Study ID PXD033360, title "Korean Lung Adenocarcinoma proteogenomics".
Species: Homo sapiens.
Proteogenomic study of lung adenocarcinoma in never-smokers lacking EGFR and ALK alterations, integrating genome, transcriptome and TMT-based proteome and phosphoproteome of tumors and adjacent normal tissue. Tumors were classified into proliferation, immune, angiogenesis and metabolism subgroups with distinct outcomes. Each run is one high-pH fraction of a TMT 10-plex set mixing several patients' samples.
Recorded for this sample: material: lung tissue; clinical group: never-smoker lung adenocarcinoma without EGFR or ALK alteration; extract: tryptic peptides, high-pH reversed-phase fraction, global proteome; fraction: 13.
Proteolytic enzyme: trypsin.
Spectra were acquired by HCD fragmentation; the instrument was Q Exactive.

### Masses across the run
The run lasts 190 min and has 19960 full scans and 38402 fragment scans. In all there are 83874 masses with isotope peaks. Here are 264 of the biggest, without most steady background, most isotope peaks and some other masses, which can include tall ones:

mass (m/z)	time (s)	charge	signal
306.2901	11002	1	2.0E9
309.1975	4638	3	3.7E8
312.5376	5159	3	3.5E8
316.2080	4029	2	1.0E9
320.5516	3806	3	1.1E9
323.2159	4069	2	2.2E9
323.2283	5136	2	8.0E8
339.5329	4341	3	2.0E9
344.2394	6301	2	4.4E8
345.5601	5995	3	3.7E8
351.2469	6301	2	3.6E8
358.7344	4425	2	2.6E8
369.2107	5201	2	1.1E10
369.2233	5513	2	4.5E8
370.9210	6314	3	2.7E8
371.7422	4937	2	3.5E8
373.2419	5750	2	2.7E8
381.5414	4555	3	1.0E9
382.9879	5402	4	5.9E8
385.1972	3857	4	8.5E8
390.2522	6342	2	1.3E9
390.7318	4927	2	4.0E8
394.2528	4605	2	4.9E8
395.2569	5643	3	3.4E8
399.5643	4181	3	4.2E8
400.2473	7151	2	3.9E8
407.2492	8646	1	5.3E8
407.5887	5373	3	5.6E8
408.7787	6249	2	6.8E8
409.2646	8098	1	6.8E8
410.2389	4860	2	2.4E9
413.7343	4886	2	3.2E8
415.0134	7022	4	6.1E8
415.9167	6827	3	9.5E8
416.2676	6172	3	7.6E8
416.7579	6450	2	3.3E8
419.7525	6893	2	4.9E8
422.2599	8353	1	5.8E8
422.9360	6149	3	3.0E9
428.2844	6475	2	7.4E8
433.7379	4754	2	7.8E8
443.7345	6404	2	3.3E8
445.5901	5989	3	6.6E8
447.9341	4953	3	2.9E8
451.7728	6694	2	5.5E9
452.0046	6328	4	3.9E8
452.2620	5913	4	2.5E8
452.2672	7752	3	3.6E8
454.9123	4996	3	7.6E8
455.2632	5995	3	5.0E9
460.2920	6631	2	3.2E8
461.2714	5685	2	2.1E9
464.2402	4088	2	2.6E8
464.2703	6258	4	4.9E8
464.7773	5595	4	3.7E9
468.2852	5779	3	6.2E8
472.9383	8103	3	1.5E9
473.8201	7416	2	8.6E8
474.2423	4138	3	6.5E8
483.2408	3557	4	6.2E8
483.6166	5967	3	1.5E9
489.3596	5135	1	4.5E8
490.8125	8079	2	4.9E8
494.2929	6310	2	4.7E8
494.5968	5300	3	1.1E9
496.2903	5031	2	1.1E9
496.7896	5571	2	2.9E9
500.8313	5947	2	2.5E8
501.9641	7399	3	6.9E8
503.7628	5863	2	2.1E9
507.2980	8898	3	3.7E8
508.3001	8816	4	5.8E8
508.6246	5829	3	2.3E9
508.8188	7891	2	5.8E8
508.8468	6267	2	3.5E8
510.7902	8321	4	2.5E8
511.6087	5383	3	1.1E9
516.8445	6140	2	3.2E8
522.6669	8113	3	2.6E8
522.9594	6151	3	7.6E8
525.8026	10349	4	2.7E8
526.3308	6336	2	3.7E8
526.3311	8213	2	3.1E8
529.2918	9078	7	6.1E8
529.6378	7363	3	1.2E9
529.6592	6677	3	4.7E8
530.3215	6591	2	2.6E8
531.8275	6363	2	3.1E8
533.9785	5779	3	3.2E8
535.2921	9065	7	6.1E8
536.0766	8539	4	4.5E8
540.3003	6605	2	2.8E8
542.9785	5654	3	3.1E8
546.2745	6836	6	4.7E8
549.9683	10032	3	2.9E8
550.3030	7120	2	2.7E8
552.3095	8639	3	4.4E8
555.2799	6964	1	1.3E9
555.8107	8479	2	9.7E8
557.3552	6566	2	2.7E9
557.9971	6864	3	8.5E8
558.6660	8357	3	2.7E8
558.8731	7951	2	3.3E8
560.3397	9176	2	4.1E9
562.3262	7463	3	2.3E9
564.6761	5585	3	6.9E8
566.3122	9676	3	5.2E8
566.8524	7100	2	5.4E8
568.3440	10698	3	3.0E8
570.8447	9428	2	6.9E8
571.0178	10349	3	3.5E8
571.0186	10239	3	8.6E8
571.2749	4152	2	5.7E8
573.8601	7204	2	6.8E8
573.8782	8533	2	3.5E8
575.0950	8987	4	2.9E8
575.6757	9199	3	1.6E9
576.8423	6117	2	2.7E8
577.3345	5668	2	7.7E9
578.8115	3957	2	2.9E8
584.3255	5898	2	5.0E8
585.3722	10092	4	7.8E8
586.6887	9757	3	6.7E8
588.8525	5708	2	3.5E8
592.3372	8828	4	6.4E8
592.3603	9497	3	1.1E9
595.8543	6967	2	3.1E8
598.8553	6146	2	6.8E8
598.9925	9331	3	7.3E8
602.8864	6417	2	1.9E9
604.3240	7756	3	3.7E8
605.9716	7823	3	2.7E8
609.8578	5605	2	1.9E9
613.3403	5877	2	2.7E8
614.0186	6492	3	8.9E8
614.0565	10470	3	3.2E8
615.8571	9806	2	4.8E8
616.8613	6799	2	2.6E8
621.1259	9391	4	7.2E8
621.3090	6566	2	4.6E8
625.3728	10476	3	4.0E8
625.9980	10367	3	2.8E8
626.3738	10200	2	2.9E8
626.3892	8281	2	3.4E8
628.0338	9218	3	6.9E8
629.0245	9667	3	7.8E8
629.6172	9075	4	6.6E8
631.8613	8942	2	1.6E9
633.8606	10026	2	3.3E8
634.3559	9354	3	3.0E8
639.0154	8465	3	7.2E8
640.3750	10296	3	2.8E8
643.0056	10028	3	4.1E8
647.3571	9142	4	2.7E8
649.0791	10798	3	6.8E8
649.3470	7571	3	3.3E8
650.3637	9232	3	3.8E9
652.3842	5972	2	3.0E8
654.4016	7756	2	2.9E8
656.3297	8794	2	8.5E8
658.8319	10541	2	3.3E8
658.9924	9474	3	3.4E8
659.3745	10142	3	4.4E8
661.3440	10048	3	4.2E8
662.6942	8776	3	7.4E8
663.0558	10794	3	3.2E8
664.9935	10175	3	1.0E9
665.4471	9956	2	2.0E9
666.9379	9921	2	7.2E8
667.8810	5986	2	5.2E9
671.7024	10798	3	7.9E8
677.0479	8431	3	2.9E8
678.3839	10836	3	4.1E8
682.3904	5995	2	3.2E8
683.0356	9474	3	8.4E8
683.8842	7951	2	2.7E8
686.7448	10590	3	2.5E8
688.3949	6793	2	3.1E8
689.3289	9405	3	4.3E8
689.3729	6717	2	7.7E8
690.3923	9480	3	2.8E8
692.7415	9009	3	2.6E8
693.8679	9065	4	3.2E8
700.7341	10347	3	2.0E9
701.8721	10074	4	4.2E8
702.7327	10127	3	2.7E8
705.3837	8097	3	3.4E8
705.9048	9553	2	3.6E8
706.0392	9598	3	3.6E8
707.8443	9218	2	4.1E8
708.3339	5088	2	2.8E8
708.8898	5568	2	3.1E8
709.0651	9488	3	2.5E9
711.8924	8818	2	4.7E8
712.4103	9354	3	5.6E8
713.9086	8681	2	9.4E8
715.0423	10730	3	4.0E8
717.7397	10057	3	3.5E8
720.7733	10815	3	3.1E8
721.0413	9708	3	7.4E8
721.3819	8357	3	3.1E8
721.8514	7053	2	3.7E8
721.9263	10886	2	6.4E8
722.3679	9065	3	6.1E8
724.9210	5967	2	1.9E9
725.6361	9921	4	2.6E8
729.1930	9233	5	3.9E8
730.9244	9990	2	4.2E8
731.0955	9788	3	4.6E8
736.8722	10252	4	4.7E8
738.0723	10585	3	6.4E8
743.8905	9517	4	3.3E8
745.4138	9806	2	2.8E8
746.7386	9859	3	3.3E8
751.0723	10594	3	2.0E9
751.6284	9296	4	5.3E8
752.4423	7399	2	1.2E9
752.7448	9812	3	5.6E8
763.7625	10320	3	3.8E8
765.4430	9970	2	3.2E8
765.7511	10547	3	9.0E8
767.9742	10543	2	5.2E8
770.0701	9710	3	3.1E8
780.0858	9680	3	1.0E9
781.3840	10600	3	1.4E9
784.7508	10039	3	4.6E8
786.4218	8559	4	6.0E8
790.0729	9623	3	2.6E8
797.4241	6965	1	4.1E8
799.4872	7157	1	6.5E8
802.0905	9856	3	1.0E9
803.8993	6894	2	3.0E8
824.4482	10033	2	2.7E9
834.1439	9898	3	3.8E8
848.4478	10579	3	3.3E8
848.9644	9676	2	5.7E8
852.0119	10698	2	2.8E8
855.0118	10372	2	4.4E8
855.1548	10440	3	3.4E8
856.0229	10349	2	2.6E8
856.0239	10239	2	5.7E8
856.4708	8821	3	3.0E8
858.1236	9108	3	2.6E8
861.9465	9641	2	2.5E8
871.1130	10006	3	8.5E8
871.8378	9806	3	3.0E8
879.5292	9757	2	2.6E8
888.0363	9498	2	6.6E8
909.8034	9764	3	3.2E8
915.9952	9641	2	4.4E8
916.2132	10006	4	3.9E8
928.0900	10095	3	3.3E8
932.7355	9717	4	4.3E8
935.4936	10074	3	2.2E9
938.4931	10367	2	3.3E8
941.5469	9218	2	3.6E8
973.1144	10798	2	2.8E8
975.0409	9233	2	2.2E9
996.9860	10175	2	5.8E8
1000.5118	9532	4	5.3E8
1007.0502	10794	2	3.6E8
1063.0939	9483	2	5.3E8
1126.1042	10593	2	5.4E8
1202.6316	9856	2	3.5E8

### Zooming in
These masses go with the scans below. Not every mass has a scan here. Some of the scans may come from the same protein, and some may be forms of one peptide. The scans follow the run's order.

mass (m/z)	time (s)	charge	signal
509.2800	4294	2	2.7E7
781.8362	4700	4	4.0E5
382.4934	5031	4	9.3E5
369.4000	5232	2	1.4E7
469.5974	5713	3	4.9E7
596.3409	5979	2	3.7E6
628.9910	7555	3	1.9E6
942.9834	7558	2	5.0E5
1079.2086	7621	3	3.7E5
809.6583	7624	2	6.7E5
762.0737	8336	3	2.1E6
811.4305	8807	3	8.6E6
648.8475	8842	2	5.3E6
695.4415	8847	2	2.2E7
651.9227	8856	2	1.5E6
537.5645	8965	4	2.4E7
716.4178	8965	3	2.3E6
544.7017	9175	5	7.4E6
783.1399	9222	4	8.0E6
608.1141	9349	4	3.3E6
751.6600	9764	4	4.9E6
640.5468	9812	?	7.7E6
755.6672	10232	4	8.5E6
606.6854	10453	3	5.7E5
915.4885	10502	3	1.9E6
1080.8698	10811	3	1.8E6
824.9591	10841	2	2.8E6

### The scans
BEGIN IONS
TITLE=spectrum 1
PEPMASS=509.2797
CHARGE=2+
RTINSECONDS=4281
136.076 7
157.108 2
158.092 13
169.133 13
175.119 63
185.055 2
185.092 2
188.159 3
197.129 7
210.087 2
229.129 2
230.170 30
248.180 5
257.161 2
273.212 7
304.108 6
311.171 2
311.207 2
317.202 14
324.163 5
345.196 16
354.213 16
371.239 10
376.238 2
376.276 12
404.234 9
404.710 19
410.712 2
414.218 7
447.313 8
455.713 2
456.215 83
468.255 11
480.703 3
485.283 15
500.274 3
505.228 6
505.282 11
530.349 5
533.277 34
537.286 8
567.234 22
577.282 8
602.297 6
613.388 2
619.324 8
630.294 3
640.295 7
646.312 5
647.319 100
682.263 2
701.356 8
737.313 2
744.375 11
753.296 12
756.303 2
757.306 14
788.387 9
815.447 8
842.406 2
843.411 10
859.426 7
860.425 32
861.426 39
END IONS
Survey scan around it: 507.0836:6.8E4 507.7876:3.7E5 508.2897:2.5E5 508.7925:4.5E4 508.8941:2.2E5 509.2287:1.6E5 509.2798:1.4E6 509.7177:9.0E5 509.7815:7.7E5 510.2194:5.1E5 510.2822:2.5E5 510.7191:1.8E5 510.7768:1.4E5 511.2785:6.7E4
Peak annotations: 157.108 y_1-H2O | 158.092 y_1-NH3 | 169.133 PV-CO internal | 175.119 y_1 | 197.129 PV internal | 230.170 intact tag | 257.161 y_2-NH3 | 311.171 NPV internal | 317.202 b_1 | 354.213 y_3-NH3 | 371.239 y_3 | 376.238 a_2 | 404.234 b_2 | 468.255 y_4-NH3 | 485.283 y_4 | 500.274 precursor-H2O^2 | 505.282 a_3 | 533.277 b_3 | 619.324 a_4 | 630.294 b_4-NH3 | 647.319 b_4 | 701.356 y_6 | 744.375 b_5
Top candidate: (tmt)-SSENPVR 99%
Source protein: Coagulation factor XIII A chain (F13A1, P00488)

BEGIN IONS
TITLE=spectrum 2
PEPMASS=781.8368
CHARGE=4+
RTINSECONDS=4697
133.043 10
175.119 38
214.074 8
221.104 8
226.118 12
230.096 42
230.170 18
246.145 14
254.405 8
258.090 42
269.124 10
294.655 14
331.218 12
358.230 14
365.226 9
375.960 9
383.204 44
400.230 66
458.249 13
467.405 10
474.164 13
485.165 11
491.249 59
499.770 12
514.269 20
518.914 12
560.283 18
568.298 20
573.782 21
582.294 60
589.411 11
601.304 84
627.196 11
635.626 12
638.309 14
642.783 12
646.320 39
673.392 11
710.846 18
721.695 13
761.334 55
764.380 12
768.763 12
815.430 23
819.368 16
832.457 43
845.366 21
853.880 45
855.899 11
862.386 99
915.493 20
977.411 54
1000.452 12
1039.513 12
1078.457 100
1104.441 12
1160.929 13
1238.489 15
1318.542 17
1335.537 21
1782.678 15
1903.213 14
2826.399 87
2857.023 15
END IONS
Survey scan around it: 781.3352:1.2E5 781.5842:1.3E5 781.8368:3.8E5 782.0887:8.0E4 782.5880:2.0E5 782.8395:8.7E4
Peak annotations: 133.043 imm. C(cam) | 175.119 y_1 | 226.118 PQ internal | 230.096 C(cam)P-CO internal | 230.170 intact tag | 258.090 C(cam)P internal | 331.218 b_1 | 383.204 y_3-NH3 | 400.230 y_3 | 474.164 PC(cam)TD internal | 491.249 b_2 | 514.269 y_4 | 601.304 y_5 | 761.334 y_6 | 815.430 b_5 | 862.386 y_7 | 977.411 y_8 | 1078.457 y_9 | 1238.489 y_10 | 1335.537 y_11
Top candidate: (tmt)-TC(cam)PLNM(ox)QHQEC(cam)GSPC(cam)TDTC(cam)SNPQR selected as M+1 85%; else none of these 15%
Source protein: Mucin-5B (MUC5B, Q9HC84)

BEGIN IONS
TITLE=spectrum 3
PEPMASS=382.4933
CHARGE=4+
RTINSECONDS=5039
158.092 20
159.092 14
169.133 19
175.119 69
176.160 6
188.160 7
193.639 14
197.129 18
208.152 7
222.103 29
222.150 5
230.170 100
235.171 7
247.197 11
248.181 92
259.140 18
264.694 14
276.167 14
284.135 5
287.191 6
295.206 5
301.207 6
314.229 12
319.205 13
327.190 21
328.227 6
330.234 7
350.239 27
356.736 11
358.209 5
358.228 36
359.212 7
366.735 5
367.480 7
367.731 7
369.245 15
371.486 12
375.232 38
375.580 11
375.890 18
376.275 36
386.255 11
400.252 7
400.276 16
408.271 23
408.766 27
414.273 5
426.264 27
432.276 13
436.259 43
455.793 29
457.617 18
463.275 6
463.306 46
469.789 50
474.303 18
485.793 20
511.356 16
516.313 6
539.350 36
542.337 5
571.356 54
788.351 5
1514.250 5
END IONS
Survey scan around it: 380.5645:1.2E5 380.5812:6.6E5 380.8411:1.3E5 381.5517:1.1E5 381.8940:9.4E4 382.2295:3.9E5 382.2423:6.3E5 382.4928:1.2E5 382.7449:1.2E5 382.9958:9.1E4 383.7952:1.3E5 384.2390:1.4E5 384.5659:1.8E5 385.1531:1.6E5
Peak annotations: 158.092 y_1-NH3 | 175.119 y_1 | 193.639 b_1^2 | 222.150 b_2^2 | 230.170 intact tag | 259.140 y_2-NH3 | 276.167 y_2 | 319.205 b_7^3 | 328.227 b_4^2 | 356.736 b_5^2 | 358.209 y_3-NH3 | 375.232 y_3 | 400.252 b_6^2 | 426.264 b_2-NH3 | 436.259 y_8^2 | 469.789 b_7-NH3^2 | 474.303 y_4 | 485.793 y_9^2 | 539.350 b_3-NH3 | 542.337 y_10^2 | 571.356 y_5
Top candidate: (tmt)-RGLVGSRPVVTR selected as M+1 99%
Source protein: Mucin-5B (MUC5B, Q9HC84)

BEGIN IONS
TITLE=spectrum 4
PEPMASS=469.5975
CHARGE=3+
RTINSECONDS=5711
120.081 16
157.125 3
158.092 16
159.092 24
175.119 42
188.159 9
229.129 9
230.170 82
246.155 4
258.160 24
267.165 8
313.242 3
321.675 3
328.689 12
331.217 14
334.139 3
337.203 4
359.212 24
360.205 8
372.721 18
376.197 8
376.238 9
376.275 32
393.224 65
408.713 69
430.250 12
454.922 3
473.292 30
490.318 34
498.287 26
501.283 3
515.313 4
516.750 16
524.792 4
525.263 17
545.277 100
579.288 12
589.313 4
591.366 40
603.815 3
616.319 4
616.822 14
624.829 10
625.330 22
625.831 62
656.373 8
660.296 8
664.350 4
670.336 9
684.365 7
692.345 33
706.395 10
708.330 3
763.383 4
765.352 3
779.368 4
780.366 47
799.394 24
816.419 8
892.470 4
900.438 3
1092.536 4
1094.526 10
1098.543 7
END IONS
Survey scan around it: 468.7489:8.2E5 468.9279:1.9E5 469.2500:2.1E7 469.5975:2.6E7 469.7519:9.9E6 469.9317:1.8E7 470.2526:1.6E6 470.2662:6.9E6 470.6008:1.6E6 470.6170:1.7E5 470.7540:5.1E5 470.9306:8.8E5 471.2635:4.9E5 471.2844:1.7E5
Peak annotations: 159.092 imm. W | 230.170 intact tag | 258.160 b_2^2 | 331.217 a_1 | 359.212 b_1 | 376.275 y_1 | 408.713 b_4^2 | 473.292 y_2-NH3 | 490.318 y_2 | 498.287 b_2-NH3 | 515.313 b_2 | 524.792 y_6^2 | 591.366 y_3 | 684.365 b_3-NH3 | 706.395 y_4 | 799.394 b_4-NH3 | 816.419 b_4 | 892.470 y_5 | 900.438 b_5-NH3
Top candidate: (tmt)-ERWDTNK(tmt) 99%
Source protein: Coagulation factor XIII A chain (F13A1, P00488)

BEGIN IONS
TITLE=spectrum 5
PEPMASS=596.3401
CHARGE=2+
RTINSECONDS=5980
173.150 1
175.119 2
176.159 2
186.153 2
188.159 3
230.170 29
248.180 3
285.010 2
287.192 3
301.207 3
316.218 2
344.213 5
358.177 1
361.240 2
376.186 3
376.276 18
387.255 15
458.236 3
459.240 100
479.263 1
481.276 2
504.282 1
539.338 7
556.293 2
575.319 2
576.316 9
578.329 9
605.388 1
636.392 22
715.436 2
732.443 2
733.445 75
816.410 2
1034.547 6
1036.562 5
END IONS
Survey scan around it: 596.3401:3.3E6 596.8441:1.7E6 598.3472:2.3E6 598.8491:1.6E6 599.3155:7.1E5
Peak annotations: 230.170 intact tag | 287.192 b_1 | 316.218 a_2 | 344.213 b_2 | 358.177 PPY internal | 376.276 y_1 | 459.240 b_3 | 539.338 y_2 | 556.293 b_4 | 636.392 y_3 | 715.436 y_4-H2O | 733.445 y_4 | 816.410 b_6
Top candidate: (tmt)-GGDPPYK(tmt) 99%
Source protein: Mucin-5B (MUC5B, Q9HC84)

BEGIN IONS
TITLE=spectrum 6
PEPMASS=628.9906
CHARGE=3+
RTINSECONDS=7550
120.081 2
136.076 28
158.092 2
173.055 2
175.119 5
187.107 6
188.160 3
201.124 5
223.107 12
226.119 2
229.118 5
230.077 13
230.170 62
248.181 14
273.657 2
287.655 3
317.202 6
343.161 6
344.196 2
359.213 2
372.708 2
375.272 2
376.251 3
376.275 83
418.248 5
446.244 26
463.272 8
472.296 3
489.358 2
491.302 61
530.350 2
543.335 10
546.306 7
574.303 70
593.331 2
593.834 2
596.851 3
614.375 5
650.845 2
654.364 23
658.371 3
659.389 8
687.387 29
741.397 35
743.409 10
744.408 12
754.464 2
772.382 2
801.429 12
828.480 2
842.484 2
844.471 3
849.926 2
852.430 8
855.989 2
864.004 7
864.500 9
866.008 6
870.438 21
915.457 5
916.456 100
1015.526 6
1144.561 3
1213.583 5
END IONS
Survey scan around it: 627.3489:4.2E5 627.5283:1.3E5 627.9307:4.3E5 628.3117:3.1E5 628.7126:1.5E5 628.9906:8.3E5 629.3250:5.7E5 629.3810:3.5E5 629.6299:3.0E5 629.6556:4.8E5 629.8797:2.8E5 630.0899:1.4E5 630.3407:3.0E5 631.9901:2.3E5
Peak annotations: 136.076 imm. Y | 173.055 GD internal | 201.124 VE-CO internal | 229.118 VE internal | 230.077 GGD internal | 230.170 intact tag | 317.202 b_1 | 343.161 LGGD internal | 376.275 y_1 | 418.248 a_2 | 446.244 b_2 | 491.302 y_2 | 546.306 a_3 | 574.303 b_3 | 654.364 y_3 | 659.389 a_4 | 687.387 b_4 | 741.397 y_4 | 744.408 b_5 | 801.429 b_6 | 852.430 y_5-H2O | 870.438 y_5 | 916.456 b_7 | 1015.526 b_8 | 1144.561 b_9 | 1213.583 b_10-H2O
Top candidate: (tmt)-SEQLGGDVESYDK(tmt) 99%
Source protein: Mucin-5B (MUC5B, Q9HC84)

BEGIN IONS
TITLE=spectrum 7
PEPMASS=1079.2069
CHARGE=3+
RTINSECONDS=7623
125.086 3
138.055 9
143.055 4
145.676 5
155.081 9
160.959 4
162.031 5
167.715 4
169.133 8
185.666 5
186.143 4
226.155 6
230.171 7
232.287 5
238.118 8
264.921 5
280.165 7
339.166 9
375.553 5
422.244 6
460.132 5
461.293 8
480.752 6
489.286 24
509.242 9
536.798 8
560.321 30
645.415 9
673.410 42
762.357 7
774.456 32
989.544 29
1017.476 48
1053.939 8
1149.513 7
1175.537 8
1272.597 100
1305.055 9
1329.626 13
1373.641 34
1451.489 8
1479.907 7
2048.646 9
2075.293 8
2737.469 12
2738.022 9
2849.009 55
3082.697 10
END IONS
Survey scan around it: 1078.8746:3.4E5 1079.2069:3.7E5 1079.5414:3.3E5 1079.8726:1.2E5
Peak annotations: 155.081 GP internal | 230.171 intact tag | 461.293 a_3 | 489.286 b_3 | 509.242 y_9^2 | 560.321 b_4 | 645.415 a_5 | 673.410 b_5 | 762.357 y_6 | 774.456 b_6 | 989.544 b_8 | 1017.476 y_9 | 1175.537 y_11 | 1272.597 y_12 | 1329.626 y_27-NH3^2 | 1373.641 y_13
Top candidate: (tmt)-STAALTSQTGSSSGPVTVTPSAPGTTTC(cam)QPR selected as M+1 90%
Source protein: Mucin-5B (MUC5B, Q9HC84)

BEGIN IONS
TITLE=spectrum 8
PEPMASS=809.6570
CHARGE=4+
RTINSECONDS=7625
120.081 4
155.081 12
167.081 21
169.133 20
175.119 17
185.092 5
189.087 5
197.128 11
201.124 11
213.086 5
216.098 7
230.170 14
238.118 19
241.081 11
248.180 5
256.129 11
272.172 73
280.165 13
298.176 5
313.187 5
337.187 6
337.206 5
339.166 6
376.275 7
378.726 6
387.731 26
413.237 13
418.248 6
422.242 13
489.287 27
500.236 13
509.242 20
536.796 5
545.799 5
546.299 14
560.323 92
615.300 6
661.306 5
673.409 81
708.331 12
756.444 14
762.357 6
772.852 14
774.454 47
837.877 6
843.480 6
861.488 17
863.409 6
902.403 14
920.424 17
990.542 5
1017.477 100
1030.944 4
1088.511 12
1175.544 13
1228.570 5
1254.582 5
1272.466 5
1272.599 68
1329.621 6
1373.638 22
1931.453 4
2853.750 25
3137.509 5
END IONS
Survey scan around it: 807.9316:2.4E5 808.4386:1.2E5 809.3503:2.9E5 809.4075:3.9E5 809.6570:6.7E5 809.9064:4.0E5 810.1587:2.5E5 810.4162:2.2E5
Peak annotations: 155.081 GP internal | 167.081 PS-H2O internal | 169.133 PV-CO internal | 175.119 y_1 | 185.092 PS internal | 189.087 TS internal | 197.128 PV internal | 201.124 VT internal | 216.098 SQ internal | 230.170 intact tag | 238.118 PSA-H2O internal | 256.129 PSA internal | 272.172 y_2 | 280.165 PVT-H2O internal | 298.176 PVT internal | 418.248 b_2 | 489.287 b_3 | 500.236 y_9-H2O^2 | 509.242 y_9^2 | 560.323 b_4 | 661.306 y_5 | 673.409 b_5 | 756.444 b_6-H2O | 762.357 y_6 | 774.454 b_6 | 843.480 b_7-H2O | 861.488 b_7 | 863.409 y_7 | 920.424 y_8 | 1017.477 y_9 | 1088.511 y_10 | 1175.544 y_11 | 1254.582 y_12-H2O | 1272.599 y_12 | 1373.638 y_13
Top candidate: (tmt)-STAALTSQTGSSSGPVTVTPSAPGTTTC(cam)QPR selected as M+1 95%
Source protein: Mucin-5B (MUC5B, Q9HC84)

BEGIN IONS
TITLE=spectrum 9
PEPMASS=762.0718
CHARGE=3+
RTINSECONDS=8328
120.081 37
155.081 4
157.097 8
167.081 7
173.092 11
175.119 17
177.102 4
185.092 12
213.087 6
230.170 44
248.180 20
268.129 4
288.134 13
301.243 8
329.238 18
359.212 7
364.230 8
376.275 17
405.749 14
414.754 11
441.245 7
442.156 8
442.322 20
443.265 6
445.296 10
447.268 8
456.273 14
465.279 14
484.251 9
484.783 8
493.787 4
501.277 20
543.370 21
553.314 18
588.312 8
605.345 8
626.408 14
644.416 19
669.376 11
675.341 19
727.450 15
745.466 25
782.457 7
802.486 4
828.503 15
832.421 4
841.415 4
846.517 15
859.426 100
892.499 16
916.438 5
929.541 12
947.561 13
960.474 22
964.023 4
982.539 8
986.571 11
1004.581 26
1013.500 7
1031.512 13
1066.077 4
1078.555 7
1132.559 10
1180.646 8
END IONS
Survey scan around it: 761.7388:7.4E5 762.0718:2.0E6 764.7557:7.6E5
Peak annotations: 120.081 imm. F | 155.081 PG internal | 157.097 PS-CO internal | 167.081 PS-H2O internal | 173.092 TA internal | 175.119 y_1 | 185.092 PS internal | 230.170 intact tag | 301.243 a_1 | 329.238 b_1 | 442.322 b_2 | 484.251 y_5-NH3 | 501.277 y_5 | 543.370 b_3 | 588.312 y_6 | 626.408 b_4-H2O | 644.416 b_4 | 675.341 y_7 | 727.450 b_5-H2O | 745.466 b_5 | 828.503 b_6-H2O | 841.415 y_9-H2O | 846.517 b_6 | 859.426 y_9 | 947.561 b_7 | 960.474 y_10 | 986.571 b_8-H2O | 1004.581 b_8 | 1013.500 y_11-H2O | 1031.512 y_11 | 1132.559 y_12
Top candidate: (tmt)-VLTTTTTGFTATPSSSPGTAR selected as M+1 99%
Source protein: Mucin-5B (MUC5B, Q9HC84)

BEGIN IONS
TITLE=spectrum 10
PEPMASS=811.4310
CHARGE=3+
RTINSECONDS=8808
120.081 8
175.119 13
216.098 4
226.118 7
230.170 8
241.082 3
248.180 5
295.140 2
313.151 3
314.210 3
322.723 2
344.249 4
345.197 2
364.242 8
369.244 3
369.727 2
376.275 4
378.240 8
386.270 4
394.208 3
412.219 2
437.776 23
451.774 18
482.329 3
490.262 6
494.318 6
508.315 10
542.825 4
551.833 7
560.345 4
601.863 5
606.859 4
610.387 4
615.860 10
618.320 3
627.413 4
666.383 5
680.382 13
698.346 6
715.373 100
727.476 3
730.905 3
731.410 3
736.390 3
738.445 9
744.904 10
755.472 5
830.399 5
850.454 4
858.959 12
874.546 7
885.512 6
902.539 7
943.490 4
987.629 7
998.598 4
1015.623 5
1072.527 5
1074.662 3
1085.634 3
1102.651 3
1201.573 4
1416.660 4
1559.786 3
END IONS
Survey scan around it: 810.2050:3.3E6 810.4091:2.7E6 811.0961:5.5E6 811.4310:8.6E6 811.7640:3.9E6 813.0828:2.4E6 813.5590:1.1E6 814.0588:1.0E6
Peak annotations: 120.081 imm. F | 175.119 y_1 | 216.098 SQ internal | 226.118 PQ internal | 230.170 intact tag | 295.140 PQS-H2O internal | 313.151 PQS internal | 314.210 b_3^2 | 369.727 b_4-NH3^2 | 378.240 b_4^2 | 386.270 b_1 | 412.219 PQSV internal | 451.774 b_5^2 | 482.329 b_2-NH3 | 490.262 y_4 | 508.315 b_6^2 | 542.825 b_7-H2O^2 | 551.833 b_7^2 | 606.859 b_8-H2O^2 | 610.387 b_3-NH3 | 615.860 b_8^2 | 618.320 y_5 | 627.413 b_3 | 680.382 b_9^2 | 698.346 y_6-NH3 | 715.373 y_6 | 727.476 a_4 | 736.390 b_10-NH3^2 | 738.445 b_4-NH3 | 744.904 b_10^2 | 755.472 b_4 | 830.399 y_7 | 858.959 b_12^2 | 874.546 a_5 | 885.512 b_5-NH3 | 902.539 b_5 | 943.490 y_8 | 987.629 a_6 | 998.598 b_6-NH3 | 1015.623 b_6 | 1072.527 y_9 | 1074.662 a_7 | 1085.634 b_7-NH3 | 1102.651 b_7 | 1201.573 y_10 | 1416.660 y_12
Top candidate: (tmt)-RIQQFLSQEELDPQSVER selected as M+1 99%
Source protein: ATP-binding cassette sub-family C member 3 (ABCC3, O15438)

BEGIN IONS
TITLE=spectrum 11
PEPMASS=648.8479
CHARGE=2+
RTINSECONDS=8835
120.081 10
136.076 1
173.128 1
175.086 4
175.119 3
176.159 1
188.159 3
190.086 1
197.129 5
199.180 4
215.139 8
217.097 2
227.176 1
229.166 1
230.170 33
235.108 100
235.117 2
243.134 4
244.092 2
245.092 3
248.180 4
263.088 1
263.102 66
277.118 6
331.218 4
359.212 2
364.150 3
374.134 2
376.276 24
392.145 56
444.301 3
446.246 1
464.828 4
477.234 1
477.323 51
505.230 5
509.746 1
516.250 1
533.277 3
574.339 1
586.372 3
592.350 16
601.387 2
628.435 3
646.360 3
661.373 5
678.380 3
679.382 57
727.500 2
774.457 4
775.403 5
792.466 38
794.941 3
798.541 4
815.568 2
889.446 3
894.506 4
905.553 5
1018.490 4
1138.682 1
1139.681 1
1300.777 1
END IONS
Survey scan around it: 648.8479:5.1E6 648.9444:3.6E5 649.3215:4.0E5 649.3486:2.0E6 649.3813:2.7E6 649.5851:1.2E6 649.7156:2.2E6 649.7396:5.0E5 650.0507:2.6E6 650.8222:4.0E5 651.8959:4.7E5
Peak annotations: 120.081 imm. F | 199.180 II-CO internal | 215.139 EI-CO internal | 227.176 II internal | 230.170 intact tag | 235.108 a_2 | 243.134 EI internal | 245.092 b_2-H2O | 263.102 b_2 | 277.118 FE internal | 364.150 a_3 | 374.134 b_3-H2O | 376.276 y_1 | 392.145 b_3 | 477.234 a_4 | 477.323 y_2 | 505.230 b_4 | 574.339 y_3-H2O | 592.350 y_3 | 661.373 y_4-H2O | 679.382 y_4 | 774.457 y_5-H2O | 792.466 y_5 | 905.553 y_6
Top candidate: DFEIISDTK(tmt) 99%
Source protein: ATP-binding cassette sub-family C member 3 (ABCC3, O15438)

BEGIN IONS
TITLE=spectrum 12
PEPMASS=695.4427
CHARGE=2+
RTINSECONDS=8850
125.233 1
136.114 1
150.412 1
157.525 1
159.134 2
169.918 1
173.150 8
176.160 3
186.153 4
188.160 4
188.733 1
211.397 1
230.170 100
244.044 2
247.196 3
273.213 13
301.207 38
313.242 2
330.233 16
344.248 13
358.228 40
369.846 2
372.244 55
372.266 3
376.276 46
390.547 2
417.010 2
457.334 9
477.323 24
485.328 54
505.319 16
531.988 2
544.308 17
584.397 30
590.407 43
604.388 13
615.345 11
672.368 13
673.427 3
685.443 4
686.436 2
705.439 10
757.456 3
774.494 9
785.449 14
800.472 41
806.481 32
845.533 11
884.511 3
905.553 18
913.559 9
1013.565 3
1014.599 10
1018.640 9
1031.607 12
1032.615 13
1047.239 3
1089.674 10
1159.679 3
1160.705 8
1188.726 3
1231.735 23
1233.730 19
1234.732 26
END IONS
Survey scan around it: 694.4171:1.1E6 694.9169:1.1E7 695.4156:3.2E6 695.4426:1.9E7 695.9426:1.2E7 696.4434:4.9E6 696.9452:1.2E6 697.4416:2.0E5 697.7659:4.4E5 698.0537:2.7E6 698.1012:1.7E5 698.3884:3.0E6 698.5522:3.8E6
Peak annotations: 230.170 intact tag | 376.276 y_1 | 457.334 b_2 | 477.323 y_2 | 590.407 y_3 | 685.443 b_4 | 686.436 precursor-H2O^2 | 705.439 y_4 | 800.472 b_5 | 913.559 b_6 | 1014.599 b_7 | 1032.615 y_7
Top candidate: K(tmt)VLDDLTK(tmt) 60%; else (tmt)-KVLDDLTK(tmt) 25%; else none of these 15%
Too few site-determining ions to place the modification firmly.
Source protein: E3 ubiquitin-protein ligase listerin (LTN1, O94822), if the peptide is right

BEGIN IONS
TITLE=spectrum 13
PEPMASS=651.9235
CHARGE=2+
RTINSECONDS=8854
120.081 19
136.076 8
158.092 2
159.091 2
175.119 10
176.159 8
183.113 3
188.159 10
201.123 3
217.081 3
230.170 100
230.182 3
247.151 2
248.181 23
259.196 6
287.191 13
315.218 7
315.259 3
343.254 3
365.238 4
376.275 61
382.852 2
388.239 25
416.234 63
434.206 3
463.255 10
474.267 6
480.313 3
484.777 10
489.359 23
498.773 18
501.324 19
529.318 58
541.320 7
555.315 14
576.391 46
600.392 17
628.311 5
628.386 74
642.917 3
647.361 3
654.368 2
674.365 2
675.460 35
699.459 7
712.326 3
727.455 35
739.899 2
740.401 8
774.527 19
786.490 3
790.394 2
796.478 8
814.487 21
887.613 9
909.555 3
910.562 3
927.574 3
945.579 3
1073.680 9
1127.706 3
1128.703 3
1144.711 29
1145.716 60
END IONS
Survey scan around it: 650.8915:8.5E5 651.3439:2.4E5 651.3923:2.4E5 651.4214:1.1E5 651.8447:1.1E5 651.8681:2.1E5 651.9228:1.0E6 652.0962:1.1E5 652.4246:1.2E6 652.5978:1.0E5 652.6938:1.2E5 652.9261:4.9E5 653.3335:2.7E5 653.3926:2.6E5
Peak annotations: 183.113 SL-H2O internal | 201.123 SL internal | 230.170 intact tag | 259.196 a_1 | 287.191 b_1 | 376.275 y_1 | 388.239 a_2 | 416.234 b_2 | 489.359 y_2 | 501.324 a_3 | 529.318 b_3 | 576.391 y_3 | 600.392 a_4 | 628.386 b_4 | 642.917 precursor-H2O^2 | 675.460 y_4 | 699.459 a_5 | 727.455 b_5 | 774.527 y_5 | 786.490 a_6 | 796.478 b_6-H2O | 814.487 b_6 | 887.613 y_6 | 909.555 b_7-H2O | 910.562 b_7-H2O iso1 | 927.574 b_7
Top candidate: (tmt)-GELVVSLK(tmt) 99%
Source protein: Synaptotagmin-like protein 4 (SYTL4, Q96C24)

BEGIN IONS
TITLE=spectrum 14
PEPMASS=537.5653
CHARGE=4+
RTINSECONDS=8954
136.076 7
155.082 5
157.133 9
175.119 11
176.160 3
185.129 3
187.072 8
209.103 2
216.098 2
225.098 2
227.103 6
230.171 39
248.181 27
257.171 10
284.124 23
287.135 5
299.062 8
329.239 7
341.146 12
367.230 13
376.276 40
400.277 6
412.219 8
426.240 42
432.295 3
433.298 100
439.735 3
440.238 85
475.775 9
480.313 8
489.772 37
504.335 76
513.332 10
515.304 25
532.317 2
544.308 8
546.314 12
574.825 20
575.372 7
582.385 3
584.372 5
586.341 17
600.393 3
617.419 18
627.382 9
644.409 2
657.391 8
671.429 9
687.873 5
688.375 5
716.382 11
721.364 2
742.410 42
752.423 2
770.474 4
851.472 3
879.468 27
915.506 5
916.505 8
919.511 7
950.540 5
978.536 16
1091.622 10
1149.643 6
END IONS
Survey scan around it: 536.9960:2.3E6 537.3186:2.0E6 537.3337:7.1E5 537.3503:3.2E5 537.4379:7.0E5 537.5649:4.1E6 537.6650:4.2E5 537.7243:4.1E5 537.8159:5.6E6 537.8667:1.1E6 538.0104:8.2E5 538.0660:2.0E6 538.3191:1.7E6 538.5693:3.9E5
Peak annotations: 155.082 GP internal | 157.133 LA-CO internal | 185.129 LA internal | 187.072 EG internal | 227.103 PE internal | 230.171 intact tag | 284.124 GPE internal | 341.146 GPEG internal | 367.230 b_1 | 376.276 y_1 | 433.298 y_2 | 440.238 b_5^2 | 480.313 b_2 | 489.772 b_6^2 | 504.335 y_3 | 546.314 b_7^2 | 574.825 b_8^2 | 600.393 y_4-NH3 | 617.419 y_4 | 627.382 b_3 | 687.873 b_10^2 | 688.375 b_10^2 iso1 | 716.382 b_11^2 | 742.410 b_4 | 752.423 y_13-NH3^2 | 851.472 a_5 | 879.468 b_5 | 950.540 a_6 | 978.536 b_6 | 1091.622 b_7
Top candidate: (tmt)-HIFDHVIGPEGVLAGK(tmt) 99%
Source protein: ATP-binding cassette sub-family C member 3 (ABCC3, O15438)

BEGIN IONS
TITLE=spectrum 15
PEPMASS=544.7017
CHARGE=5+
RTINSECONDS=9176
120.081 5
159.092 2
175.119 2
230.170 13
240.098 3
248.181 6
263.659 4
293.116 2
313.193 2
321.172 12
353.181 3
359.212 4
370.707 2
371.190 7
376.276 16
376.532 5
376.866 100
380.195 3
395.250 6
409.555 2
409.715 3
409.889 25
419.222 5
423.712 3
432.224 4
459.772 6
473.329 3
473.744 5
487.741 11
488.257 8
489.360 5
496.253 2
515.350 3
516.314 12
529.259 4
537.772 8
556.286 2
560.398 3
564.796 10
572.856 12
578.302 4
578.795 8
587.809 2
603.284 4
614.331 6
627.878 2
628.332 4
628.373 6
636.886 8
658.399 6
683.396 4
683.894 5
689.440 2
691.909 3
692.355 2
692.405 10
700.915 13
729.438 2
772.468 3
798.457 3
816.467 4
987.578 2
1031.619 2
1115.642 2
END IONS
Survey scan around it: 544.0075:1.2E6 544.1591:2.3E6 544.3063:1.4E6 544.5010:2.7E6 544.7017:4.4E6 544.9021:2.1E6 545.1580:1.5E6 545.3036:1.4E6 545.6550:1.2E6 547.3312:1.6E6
Peak annotations: 159.092 imm. W | 230.170 intact tag | 359.212 b_1 | 371.190 b_4-H2O^2 | 376.276 y_1 | 380.195 b_4^2 | 395.250 y_4^2 | 423.712 b_5^2 | 459.772 y_5^2 | 487.741 b_6^2 | 488.257 b_2 | 515.350 y_2-NH3 | 516.314 y_6^2 | 572.856 y_7^2 | 603.284 b_3 | 627.878 y_8-H2O^2 | 628.373 y_8-NH3^2 | 636.886 y_8^2 | 691.909 y_9-H2O^2 | 692.405 y_9-NH3^2 | 700.915 y_9^2 | 772.468 y_4-NH3 | 1031.619 y_6
Top candidate: (tmt)-EEDRSQM(ox)VVQQLLEAWRK(tmt) 90%
Source protein: ATP-binding cassette sub-family C member 3 (ABCC3, O15438)

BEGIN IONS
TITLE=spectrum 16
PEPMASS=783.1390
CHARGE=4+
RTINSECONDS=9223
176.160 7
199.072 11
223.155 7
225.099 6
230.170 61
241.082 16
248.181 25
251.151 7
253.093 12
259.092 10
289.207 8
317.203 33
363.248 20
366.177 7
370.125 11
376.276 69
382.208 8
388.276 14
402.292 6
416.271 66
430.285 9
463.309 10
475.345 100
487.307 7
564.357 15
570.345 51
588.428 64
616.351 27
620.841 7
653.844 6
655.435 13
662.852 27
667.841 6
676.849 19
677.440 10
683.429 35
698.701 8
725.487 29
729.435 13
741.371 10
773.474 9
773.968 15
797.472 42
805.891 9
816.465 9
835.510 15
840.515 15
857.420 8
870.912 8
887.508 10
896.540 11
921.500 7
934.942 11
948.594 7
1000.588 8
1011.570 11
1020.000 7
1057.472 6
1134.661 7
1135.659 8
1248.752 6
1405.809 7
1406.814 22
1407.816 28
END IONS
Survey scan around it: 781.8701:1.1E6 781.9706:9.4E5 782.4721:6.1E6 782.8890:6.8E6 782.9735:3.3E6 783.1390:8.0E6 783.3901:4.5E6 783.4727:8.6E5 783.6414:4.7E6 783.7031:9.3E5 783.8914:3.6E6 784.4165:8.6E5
Peak annotations: 223.155 HL-CO internal | 225.099 DH-CO internal | 230.170 intact tag | 241.082 EE-H2O internal | 251.151 HL internal | 253.093 DH internal | 259.092 EE internal | 289.207 a_1 | 317.203 b_1 | 363.248 y_4^2 | 366.177 IDH internal | 376.276 y_1 | 382.208 PGLN internal | 388.276 a_2 | 416.271 b_2 | 475.345 y_2 | 570.345 b_4 | 588.428 y_3 | 655.435 a_5 | 683.429 b_5 | 725.487 y_4 | 797.472 b_6 | 840.515 y_5 | 857.420 y_12^2 | 896.540 b_7 | 1011.570 b_8
Top candidate: (tmt)-SVPGLNVDM(ox)EEEEEEEDIDHLVK(tmt) 90%
Source protein: Synaptotagmin-like protein 4 (SYTL4, Q96C24)
Probable co-eluting peptide: (tmt)-SLGEISALTSK(tmt), charge 2, m/z 782.47; its peaks: 430.285 b_2 | 463.309 y_2 | 487.307 b_3 | 564.357 y_3 | 616.351 b_4 | 677.440 y_4 | 729.435 b_5 | 816.465 b_6 | 835.510 y_6 | 887.508 b_7 | 948.594 y_7 | 1000.588 b_8 | 1134.661 y_9

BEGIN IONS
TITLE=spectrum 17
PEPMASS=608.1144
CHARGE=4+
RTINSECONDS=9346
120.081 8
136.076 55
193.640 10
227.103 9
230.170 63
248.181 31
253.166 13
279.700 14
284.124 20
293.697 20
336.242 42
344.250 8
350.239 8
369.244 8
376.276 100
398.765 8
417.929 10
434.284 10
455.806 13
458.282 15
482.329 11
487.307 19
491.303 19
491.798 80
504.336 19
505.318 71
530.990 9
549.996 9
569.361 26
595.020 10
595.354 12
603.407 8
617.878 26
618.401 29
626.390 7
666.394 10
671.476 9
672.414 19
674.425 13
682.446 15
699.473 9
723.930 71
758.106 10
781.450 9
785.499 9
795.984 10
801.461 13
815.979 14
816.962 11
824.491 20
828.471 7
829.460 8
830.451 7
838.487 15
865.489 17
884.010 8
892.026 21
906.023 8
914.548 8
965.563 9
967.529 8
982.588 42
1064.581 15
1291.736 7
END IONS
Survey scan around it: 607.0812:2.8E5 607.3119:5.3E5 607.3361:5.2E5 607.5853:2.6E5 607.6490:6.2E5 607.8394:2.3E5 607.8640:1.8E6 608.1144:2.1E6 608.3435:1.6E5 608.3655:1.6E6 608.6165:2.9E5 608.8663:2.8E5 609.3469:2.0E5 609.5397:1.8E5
Peak annotations: 136.076 imm. Y | 193.640 b_1^2 | 227.103 PE internal | 230.170 intact tag | 253.166 y_2^2 | 284.124 PAD internal | 293.697 b_3^2 | 350.239 b_4^2 | 376.276 y_1 | 398.765 b_5^2 | 417.929 b_9^3 | 434.284 b_6^2 | 482.329 b_2-NH3 | 487.307 y_2-H2O | 491.798 b_7^2 | 505.318 y_2 | 530.990 b_12^3 | 549.996 b_13^3 | 569.361 b_3-NH3 | 617.878 b_9-NH3^2 | 618.401 y_3 | 626.390 b_9^2 | 666.394 PADIRL internal | 671.476 a_4 | 674.425 b_10-NH3^2 | 682.446 b_4-NH3 | 699.473 b_4 | 723.930 y_10^2 | 781.450 y_11^2 | 795.984 b_12^2 | 815.979 b_13-NH3^2 | 816.962 y_12^2 | 824.491 b_13^2 | 838.487 y_5 | 865.489 y_13^2 | 906.023 b_14^2 | 967.529 y_6 | 982.588 b_7 | 1064.581 y_7
Top candidate: (tmt)-RLSLPADIRLPEGYLEK(tmt) selected as M+1 99%
Source protein: Cyclin-dependent kinase 16 (CDK16, Q00536)

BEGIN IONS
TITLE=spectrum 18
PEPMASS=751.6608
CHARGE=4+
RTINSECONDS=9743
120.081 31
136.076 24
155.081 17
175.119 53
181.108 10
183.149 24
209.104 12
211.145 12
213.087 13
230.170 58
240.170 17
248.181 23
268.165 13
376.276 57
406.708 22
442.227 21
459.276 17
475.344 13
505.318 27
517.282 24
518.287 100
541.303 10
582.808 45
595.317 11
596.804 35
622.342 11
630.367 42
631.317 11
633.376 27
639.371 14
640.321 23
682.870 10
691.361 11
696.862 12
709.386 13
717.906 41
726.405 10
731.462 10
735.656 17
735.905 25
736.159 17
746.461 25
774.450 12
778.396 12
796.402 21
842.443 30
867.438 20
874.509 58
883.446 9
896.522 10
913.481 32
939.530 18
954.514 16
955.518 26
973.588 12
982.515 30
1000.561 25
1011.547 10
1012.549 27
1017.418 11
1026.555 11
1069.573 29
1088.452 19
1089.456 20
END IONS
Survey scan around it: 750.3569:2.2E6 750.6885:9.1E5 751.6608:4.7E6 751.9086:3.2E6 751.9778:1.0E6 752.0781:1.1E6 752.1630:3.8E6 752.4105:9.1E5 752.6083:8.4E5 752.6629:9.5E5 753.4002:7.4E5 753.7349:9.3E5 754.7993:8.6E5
Peak annotations: 136.076 imm. Y | 175.119 y_1 | 230.170 intact tag | 268.165 LPG internal | 459.276 b_2 | 622.342 b_3 | 691.361 b_4-H2O | 717.906 y_13^2 | 735.656 precursor-CH4SO^4 | 735.905 precursor-CH4SO^4 iso1 | 736.159 precursor-CH4SO^4 iso2 | 774.450 y_14^2 | 778.396 b_5-H2O | 796.402 b_5 | 867.438 b_6 | 874.509 y_16^2 | 896.522 y_8 | 1011.547 y_9
Top candidate: (tmt)-TQYSSAM(ox)LESLLPGIRDLSLPPVDR 90%
Source protein: Puromycin-sensitive aminopeptidase (NPEPPS, P55786)

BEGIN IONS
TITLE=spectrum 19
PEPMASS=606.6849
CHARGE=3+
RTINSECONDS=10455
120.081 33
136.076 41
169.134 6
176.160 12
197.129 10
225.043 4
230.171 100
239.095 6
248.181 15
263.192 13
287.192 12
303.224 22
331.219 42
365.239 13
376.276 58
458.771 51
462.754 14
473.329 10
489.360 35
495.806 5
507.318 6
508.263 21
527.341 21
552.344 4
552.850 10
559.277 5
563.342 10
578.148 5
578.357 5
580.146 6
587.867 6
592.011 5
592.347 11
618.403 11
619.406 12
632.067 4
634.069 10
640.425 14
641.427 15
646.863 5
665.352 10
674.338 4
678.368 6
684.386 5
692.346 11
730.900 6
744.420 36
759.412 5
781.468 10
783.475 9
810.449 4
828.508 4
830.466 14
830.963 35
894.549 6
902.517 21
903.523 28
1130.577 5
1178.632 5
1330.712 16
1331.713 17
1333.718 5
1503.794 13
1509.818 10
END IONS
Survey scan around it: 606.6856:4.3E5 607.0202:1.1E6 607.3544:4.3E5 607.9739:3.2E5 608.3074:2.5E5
Peak annotations: 120.081 imm. F | 136.076 imm. Y | 230.171 intact tag | 303.224 a_1 | 331.219 b_1 | 376.276 y_1 | 489.360 y_2 | 527.341 b_3 | 618.403 y_3 | 640.425 b_4 | 744.420 y_10^2 | 781.468 y_4 | 894.549 y_5 | 1178.632 y_7
Top candidate: (tmt)-TPVLFDIYEIK(tmt) with a sodium ion in place of a proton (+21.982 Da) (unlocalised) 90%
Source protein: Annexin A11 (ANXA11, P50995)

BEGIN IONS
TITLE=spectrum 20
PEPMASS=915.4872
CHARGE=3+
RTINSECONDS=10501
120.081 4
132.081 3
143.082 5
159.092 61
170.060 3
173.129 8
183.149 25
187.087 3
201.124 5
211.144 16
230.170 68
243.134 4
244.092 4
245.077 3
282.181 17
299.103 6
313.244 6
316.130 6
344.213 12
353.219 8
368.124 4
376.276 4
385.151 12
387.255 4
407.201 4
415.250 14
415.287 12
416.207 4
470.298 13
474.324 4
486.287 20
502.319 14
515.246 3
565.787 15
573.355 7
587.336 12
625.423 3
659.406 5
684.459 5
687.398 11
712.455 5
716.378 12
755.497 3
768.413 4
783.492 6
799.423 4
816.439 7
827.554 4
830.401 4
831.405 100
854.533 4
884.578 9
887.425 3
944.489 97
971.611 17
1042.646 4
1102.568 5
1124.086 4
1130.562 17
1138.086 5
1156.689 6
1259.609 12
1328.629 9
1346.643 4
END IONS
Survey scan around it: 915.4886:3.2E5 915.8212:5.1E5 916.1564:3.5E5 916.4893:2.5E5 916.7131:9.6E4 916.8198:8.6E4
Peak annotations: 143.082 AA internal | 159.092 imm. W | 173.129 SL-CO internal | 183.149 PI-CO internal | 201.124 SL internal | 211.144 PI internal | 230.170 intact tag | 243.134 LE internal | 244.092 EN internal | 245.077 ED internal | 282.181 PIA internal | 316.130 WE internal | 344.213 b_1 | 353.219 PIAA internal | 387.255 a_2 | 415.250 b_2 | 415.287 GK(tmt) internal | 470.298 y_5 | 486.287 b_3 | 502.319 SGK(tmt) internal | 573.355 ASGK(tmt) internal | 587.336 b_4 | 625.423 GK(tmt)PI internal | 716.378 b_5 | 827.554 y_6 | 831.405 b_6 | 884.578 y_7 | 944.489 b_7 | 971.611 y_8 | 1042.646 y_9 | 1102.568 a_8 | 1130.562 b_8 | 1138.086 b_17^2 | 1156.689 y_10 | 1259.609 b_9 | 1328.629 b_10-H2O | 1346.643 b_10
Top candidate: (tmt)-NAATEDLWESLENASGK(tmt)PIAAV 99%
Source protein: Puromycin-sensitive aminopeptidase (NPEPPS, P55786)

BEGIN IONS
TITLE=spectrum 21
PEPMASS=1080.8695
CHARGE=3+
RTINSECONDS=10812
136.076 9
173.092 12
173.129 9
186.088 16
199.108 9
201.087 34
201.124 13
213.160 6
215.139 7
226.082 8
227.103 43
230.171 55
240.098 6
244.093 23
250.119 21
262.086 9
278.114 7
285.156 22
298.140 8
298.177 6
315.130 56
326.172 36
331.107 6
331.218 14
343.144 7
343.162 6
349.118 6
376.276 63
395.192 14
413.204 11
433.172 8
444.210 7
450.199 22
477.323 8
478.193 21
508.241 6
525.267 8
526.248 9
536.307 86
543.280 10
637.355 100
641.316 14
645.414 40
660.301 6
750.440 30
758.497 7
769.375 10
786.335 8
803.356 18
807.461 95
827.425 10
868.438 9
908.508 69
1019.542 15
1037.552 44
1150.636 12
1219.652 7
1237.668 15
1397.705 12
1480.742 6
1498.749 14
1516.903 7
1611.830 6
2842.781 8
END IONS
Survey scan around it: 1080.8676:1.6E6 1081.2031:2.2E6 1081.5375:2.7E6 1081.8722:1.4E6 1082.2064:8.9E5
Peak annotations: 136.076 imm. Y | 173.092 a_2 | 173.129 SI-CO internal | 186.088 GQ internal | 199.108 PE-CO internal | 201.087 b_2 | 201.124 SI internal | 213.160 VL internal | 215.139 LT internal | 226.082 EN-H2O internal | 227.103 PE internal | 230.171 intact tag | 244.093 EN internal | 250.119 NY-CO internal | 262.086 TC(cam) internal | 278.114 NY internal | 285.156 QVG internal | 315.130 b_3 | 326.172 PEV internal | 331.107 TC(cam)S-H2O internal | 343.162 DQV internal | 349.118 TC(cam)S internal | 376.276 y_1 | 413.204 PEVS internal | 444.210 SIDQ internal | 450.199 a_4 | 478.193 b_4 | 536.307 y_2 | 637.355 y_3 | 641.316 PEVSID internal | 750.440 y_4 | 786.335 b_7-NH3 | 803.356 b_7 | 807.461 y_5 | 908.508 y_6 | 1019.542 y_7-H2O | 1037.552 y_7 | 1150.636 y_8 | 1219.652 y_9-H2O | 1237.668 y_9 | 1397.705 y_10 | 1480.742 y_11-H2O | 1498.749 y_11 | 1611.830 y_12
Top candidate: AENYPEVSIDQVGQVLTC(cam)SLETGLTC(cam)K(tmt) 99%
Source protein: Mucin-5B (MUC5B, Q9HC84)

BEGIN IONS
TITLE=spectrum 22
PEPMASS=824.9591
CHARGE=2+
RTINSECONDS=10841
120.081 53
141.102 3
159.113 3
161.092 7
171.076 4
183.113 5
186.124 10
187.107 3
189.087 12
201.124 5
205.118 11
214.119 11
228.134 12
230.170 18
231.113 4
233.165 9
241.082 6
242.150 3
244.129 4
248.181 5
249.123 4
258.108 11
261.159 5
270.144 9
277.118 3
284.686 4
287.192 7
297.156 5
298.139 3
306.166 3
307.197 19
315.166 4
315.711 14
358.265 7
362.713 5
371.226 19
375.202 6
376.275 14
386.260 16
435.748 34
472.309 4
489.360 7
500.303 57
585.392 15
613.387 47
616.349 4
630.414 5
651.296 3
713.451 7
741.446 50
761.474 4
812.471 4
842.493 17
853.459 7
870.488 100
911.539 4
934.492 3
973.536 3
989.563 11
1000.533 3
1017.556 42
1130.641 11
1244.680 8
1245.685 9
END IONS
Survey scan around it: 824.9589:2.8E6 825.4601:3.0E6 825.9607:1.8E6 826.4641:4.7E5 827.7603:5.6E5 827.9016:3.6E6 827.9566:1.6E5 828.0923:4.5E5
Peak annotations: 120.081 imm. F | 161.092 TS-CO internal | 171.076 TS-H2O internal | 183.113 VT-H2O internal | 186.124 VN-CO internal | 187.107 y_2-H2O | 189.087 TS internal | 201.124 VT internal | 205.118 y_2 | 214.119 VN internal | 228.134 NL internal | 230.170 intact tag | 233.165 FL-CO internal | 242.150 LQ internal | 249.123 EF-CO internal | 258.108 QE internal | 261.159 FL internal | 277.118 EF internal | 287.192 b_1 | 297.156 NVT-H2O internal | 306.166 y_3 | 315.166 NVT internal | 358.265 a_2 | 375.202 FLN internal | 386.260 b_2 | 472.309 a_3 | 500.303 b_3 | 585.392 a_4 | 613.387 b_4 | 713.451 a_5 | 741.446 b_5 | 842.493 a_6 | 853.459 b_6-NH3 | 870.488 b_6 | 989.563 a_7 | 1000.533 b_7-NH3 | 1017.556 b_7 | 1130.641 b_8 | 1244.680 b_9 | 1245.685 b_9 iso1
Top candidate: (tmt)-GVNLQEFLNVTSV 99%
Source protein: Coagulation factor XIII A chain (F13A1, P00488)

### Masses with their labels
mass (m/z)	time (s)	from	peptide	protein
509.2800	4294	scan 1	(tmt)-SSENPVR	F13A1
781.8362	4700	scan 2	(tmt)-TC(cam)PLNM(ox)QHQEC(cam)GSPC(cam)TDTC(cam)SNPQR selected as M+1	MUC5B
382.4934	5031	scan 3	(tmt)-RGLVGSRPVVTR selected as M+1	MUC5B
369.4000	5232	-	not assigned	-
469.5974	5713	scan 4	(tmt)-ERWDTNK(tmt)	F13A1
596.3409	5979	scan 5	(tmt)-GGDPPYK(tmt)	MUC5B
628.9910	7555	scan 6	(tmt)-SEQLGGDVESYDK(tmt)	MUC5B
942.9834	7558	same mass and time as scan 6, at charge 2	(tmt)-SEQLGGDVESYDK(tmt)	MUC5B
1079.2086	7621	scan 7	(tmt)-STAALTSQTGSSSGPVTVTPSAPGTTTC(cam)QPR selected as M+1	MUC5B
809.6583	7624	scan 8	(tmt)-STAALTSQTGSSSGPVTVTPSAPGTTTC(cam)QPR selected as M+1	MUC5B
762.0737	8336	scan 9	(tmt)-VLTTTTTGFTATPSSSPGTAR selected as M+1	MUC5B
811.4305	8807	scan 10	(tmt)-RIQQFLSQEELDPQSVER selected as M+1	ABCC3
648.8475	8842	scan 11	DFEIISDTK(tmt)	ABCC3
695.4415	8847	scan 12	K(tmt)VLDDLTK(tmt) (uncertain)	LTN1, if the peptide is right
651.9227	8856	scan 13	(tmt)-GELVVSLK(tmt)	SYTL4
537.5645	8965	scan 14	(tmt)-HIFDHVIGPEGVLAGK(tmt)	ABCC3
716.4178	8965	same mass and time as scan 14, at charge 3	(tmt)-HIFDHVIGPEGVLAGK(tmt)	ABCC3
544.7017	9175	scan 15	(tmt)-EEDRSQM(ox)VVQQLLEAWRK(tmt)	ABCC3
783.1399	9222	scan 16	(tmt)-SVPGLNVDM(ox)EEEEEEEDIDHLVK(tmt)	SYTL4
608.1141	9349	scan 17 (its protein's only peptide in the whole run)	(tmt)-RLSLPADIRLPEGYLEK(tmt) selected as M+1	CDK16 (rests on one peptide)
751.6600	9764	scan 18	(tmt)-TQYSSAM(ox)LESLLPGIRDLSLPPVDR	NPEPPS
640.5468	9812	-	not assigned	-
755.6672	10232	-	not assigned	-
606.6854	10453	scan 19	(tmt)-TPVLFDIYEIK(tmt), carrying a sodium ion in place of a proton (+21.982 Da) at an undetermined site	ANXA11
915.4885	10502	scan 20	(tmt)-NAATEDLWESLENASGK(tmt)PIAAV	NPEPPS
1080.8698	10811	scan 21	AENYPEVSIDQVGQVLTC(cam)SLETGLTC(cam)K(tmt)	MUC5B
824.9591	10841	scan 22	(tmt)-GVNLQEFLNVTSV	F13A1

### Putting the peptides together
- Scans 1, 4 and 22: 3 peptides of Coagulation factor XIII A chain (F13A1, P00488). These scans cover residues 39-51, 56-62 and 305-311 of its 732 residues.
- Scans 2, 3, 5, 6, 7, 8, 9 and 21: 7 peptides of Mucin-5B (MUC5B, Q9HC84). These scans cover residues 120-131, 328-351, 979-985, 1476-1506, 1520-1532, 1832-1858 and 2608-2628 of its 5762 residues.
- Scans 10, 11, 14 and 15: 4 peptides of ATP-binding cassette sub-family C member 3 (ABCC3, O15438). These scans cover residues 245-262, 601-618, 788-803 and 1169-1177 of its 1527 residues.
- Scans 13 and 16: 2 peptides of Synaptotagmin-like protein 4 (SYTL4, Q96C24). These scans cover residues 296-318 and 497-504 of its 671 residues.
- Scans 18 and 20: 2 peptides of Puromycin-sensitive aminopeptidase (NPEPPS, P55786). These scans cover residues 472-493 and 591-615 of its 919 residues.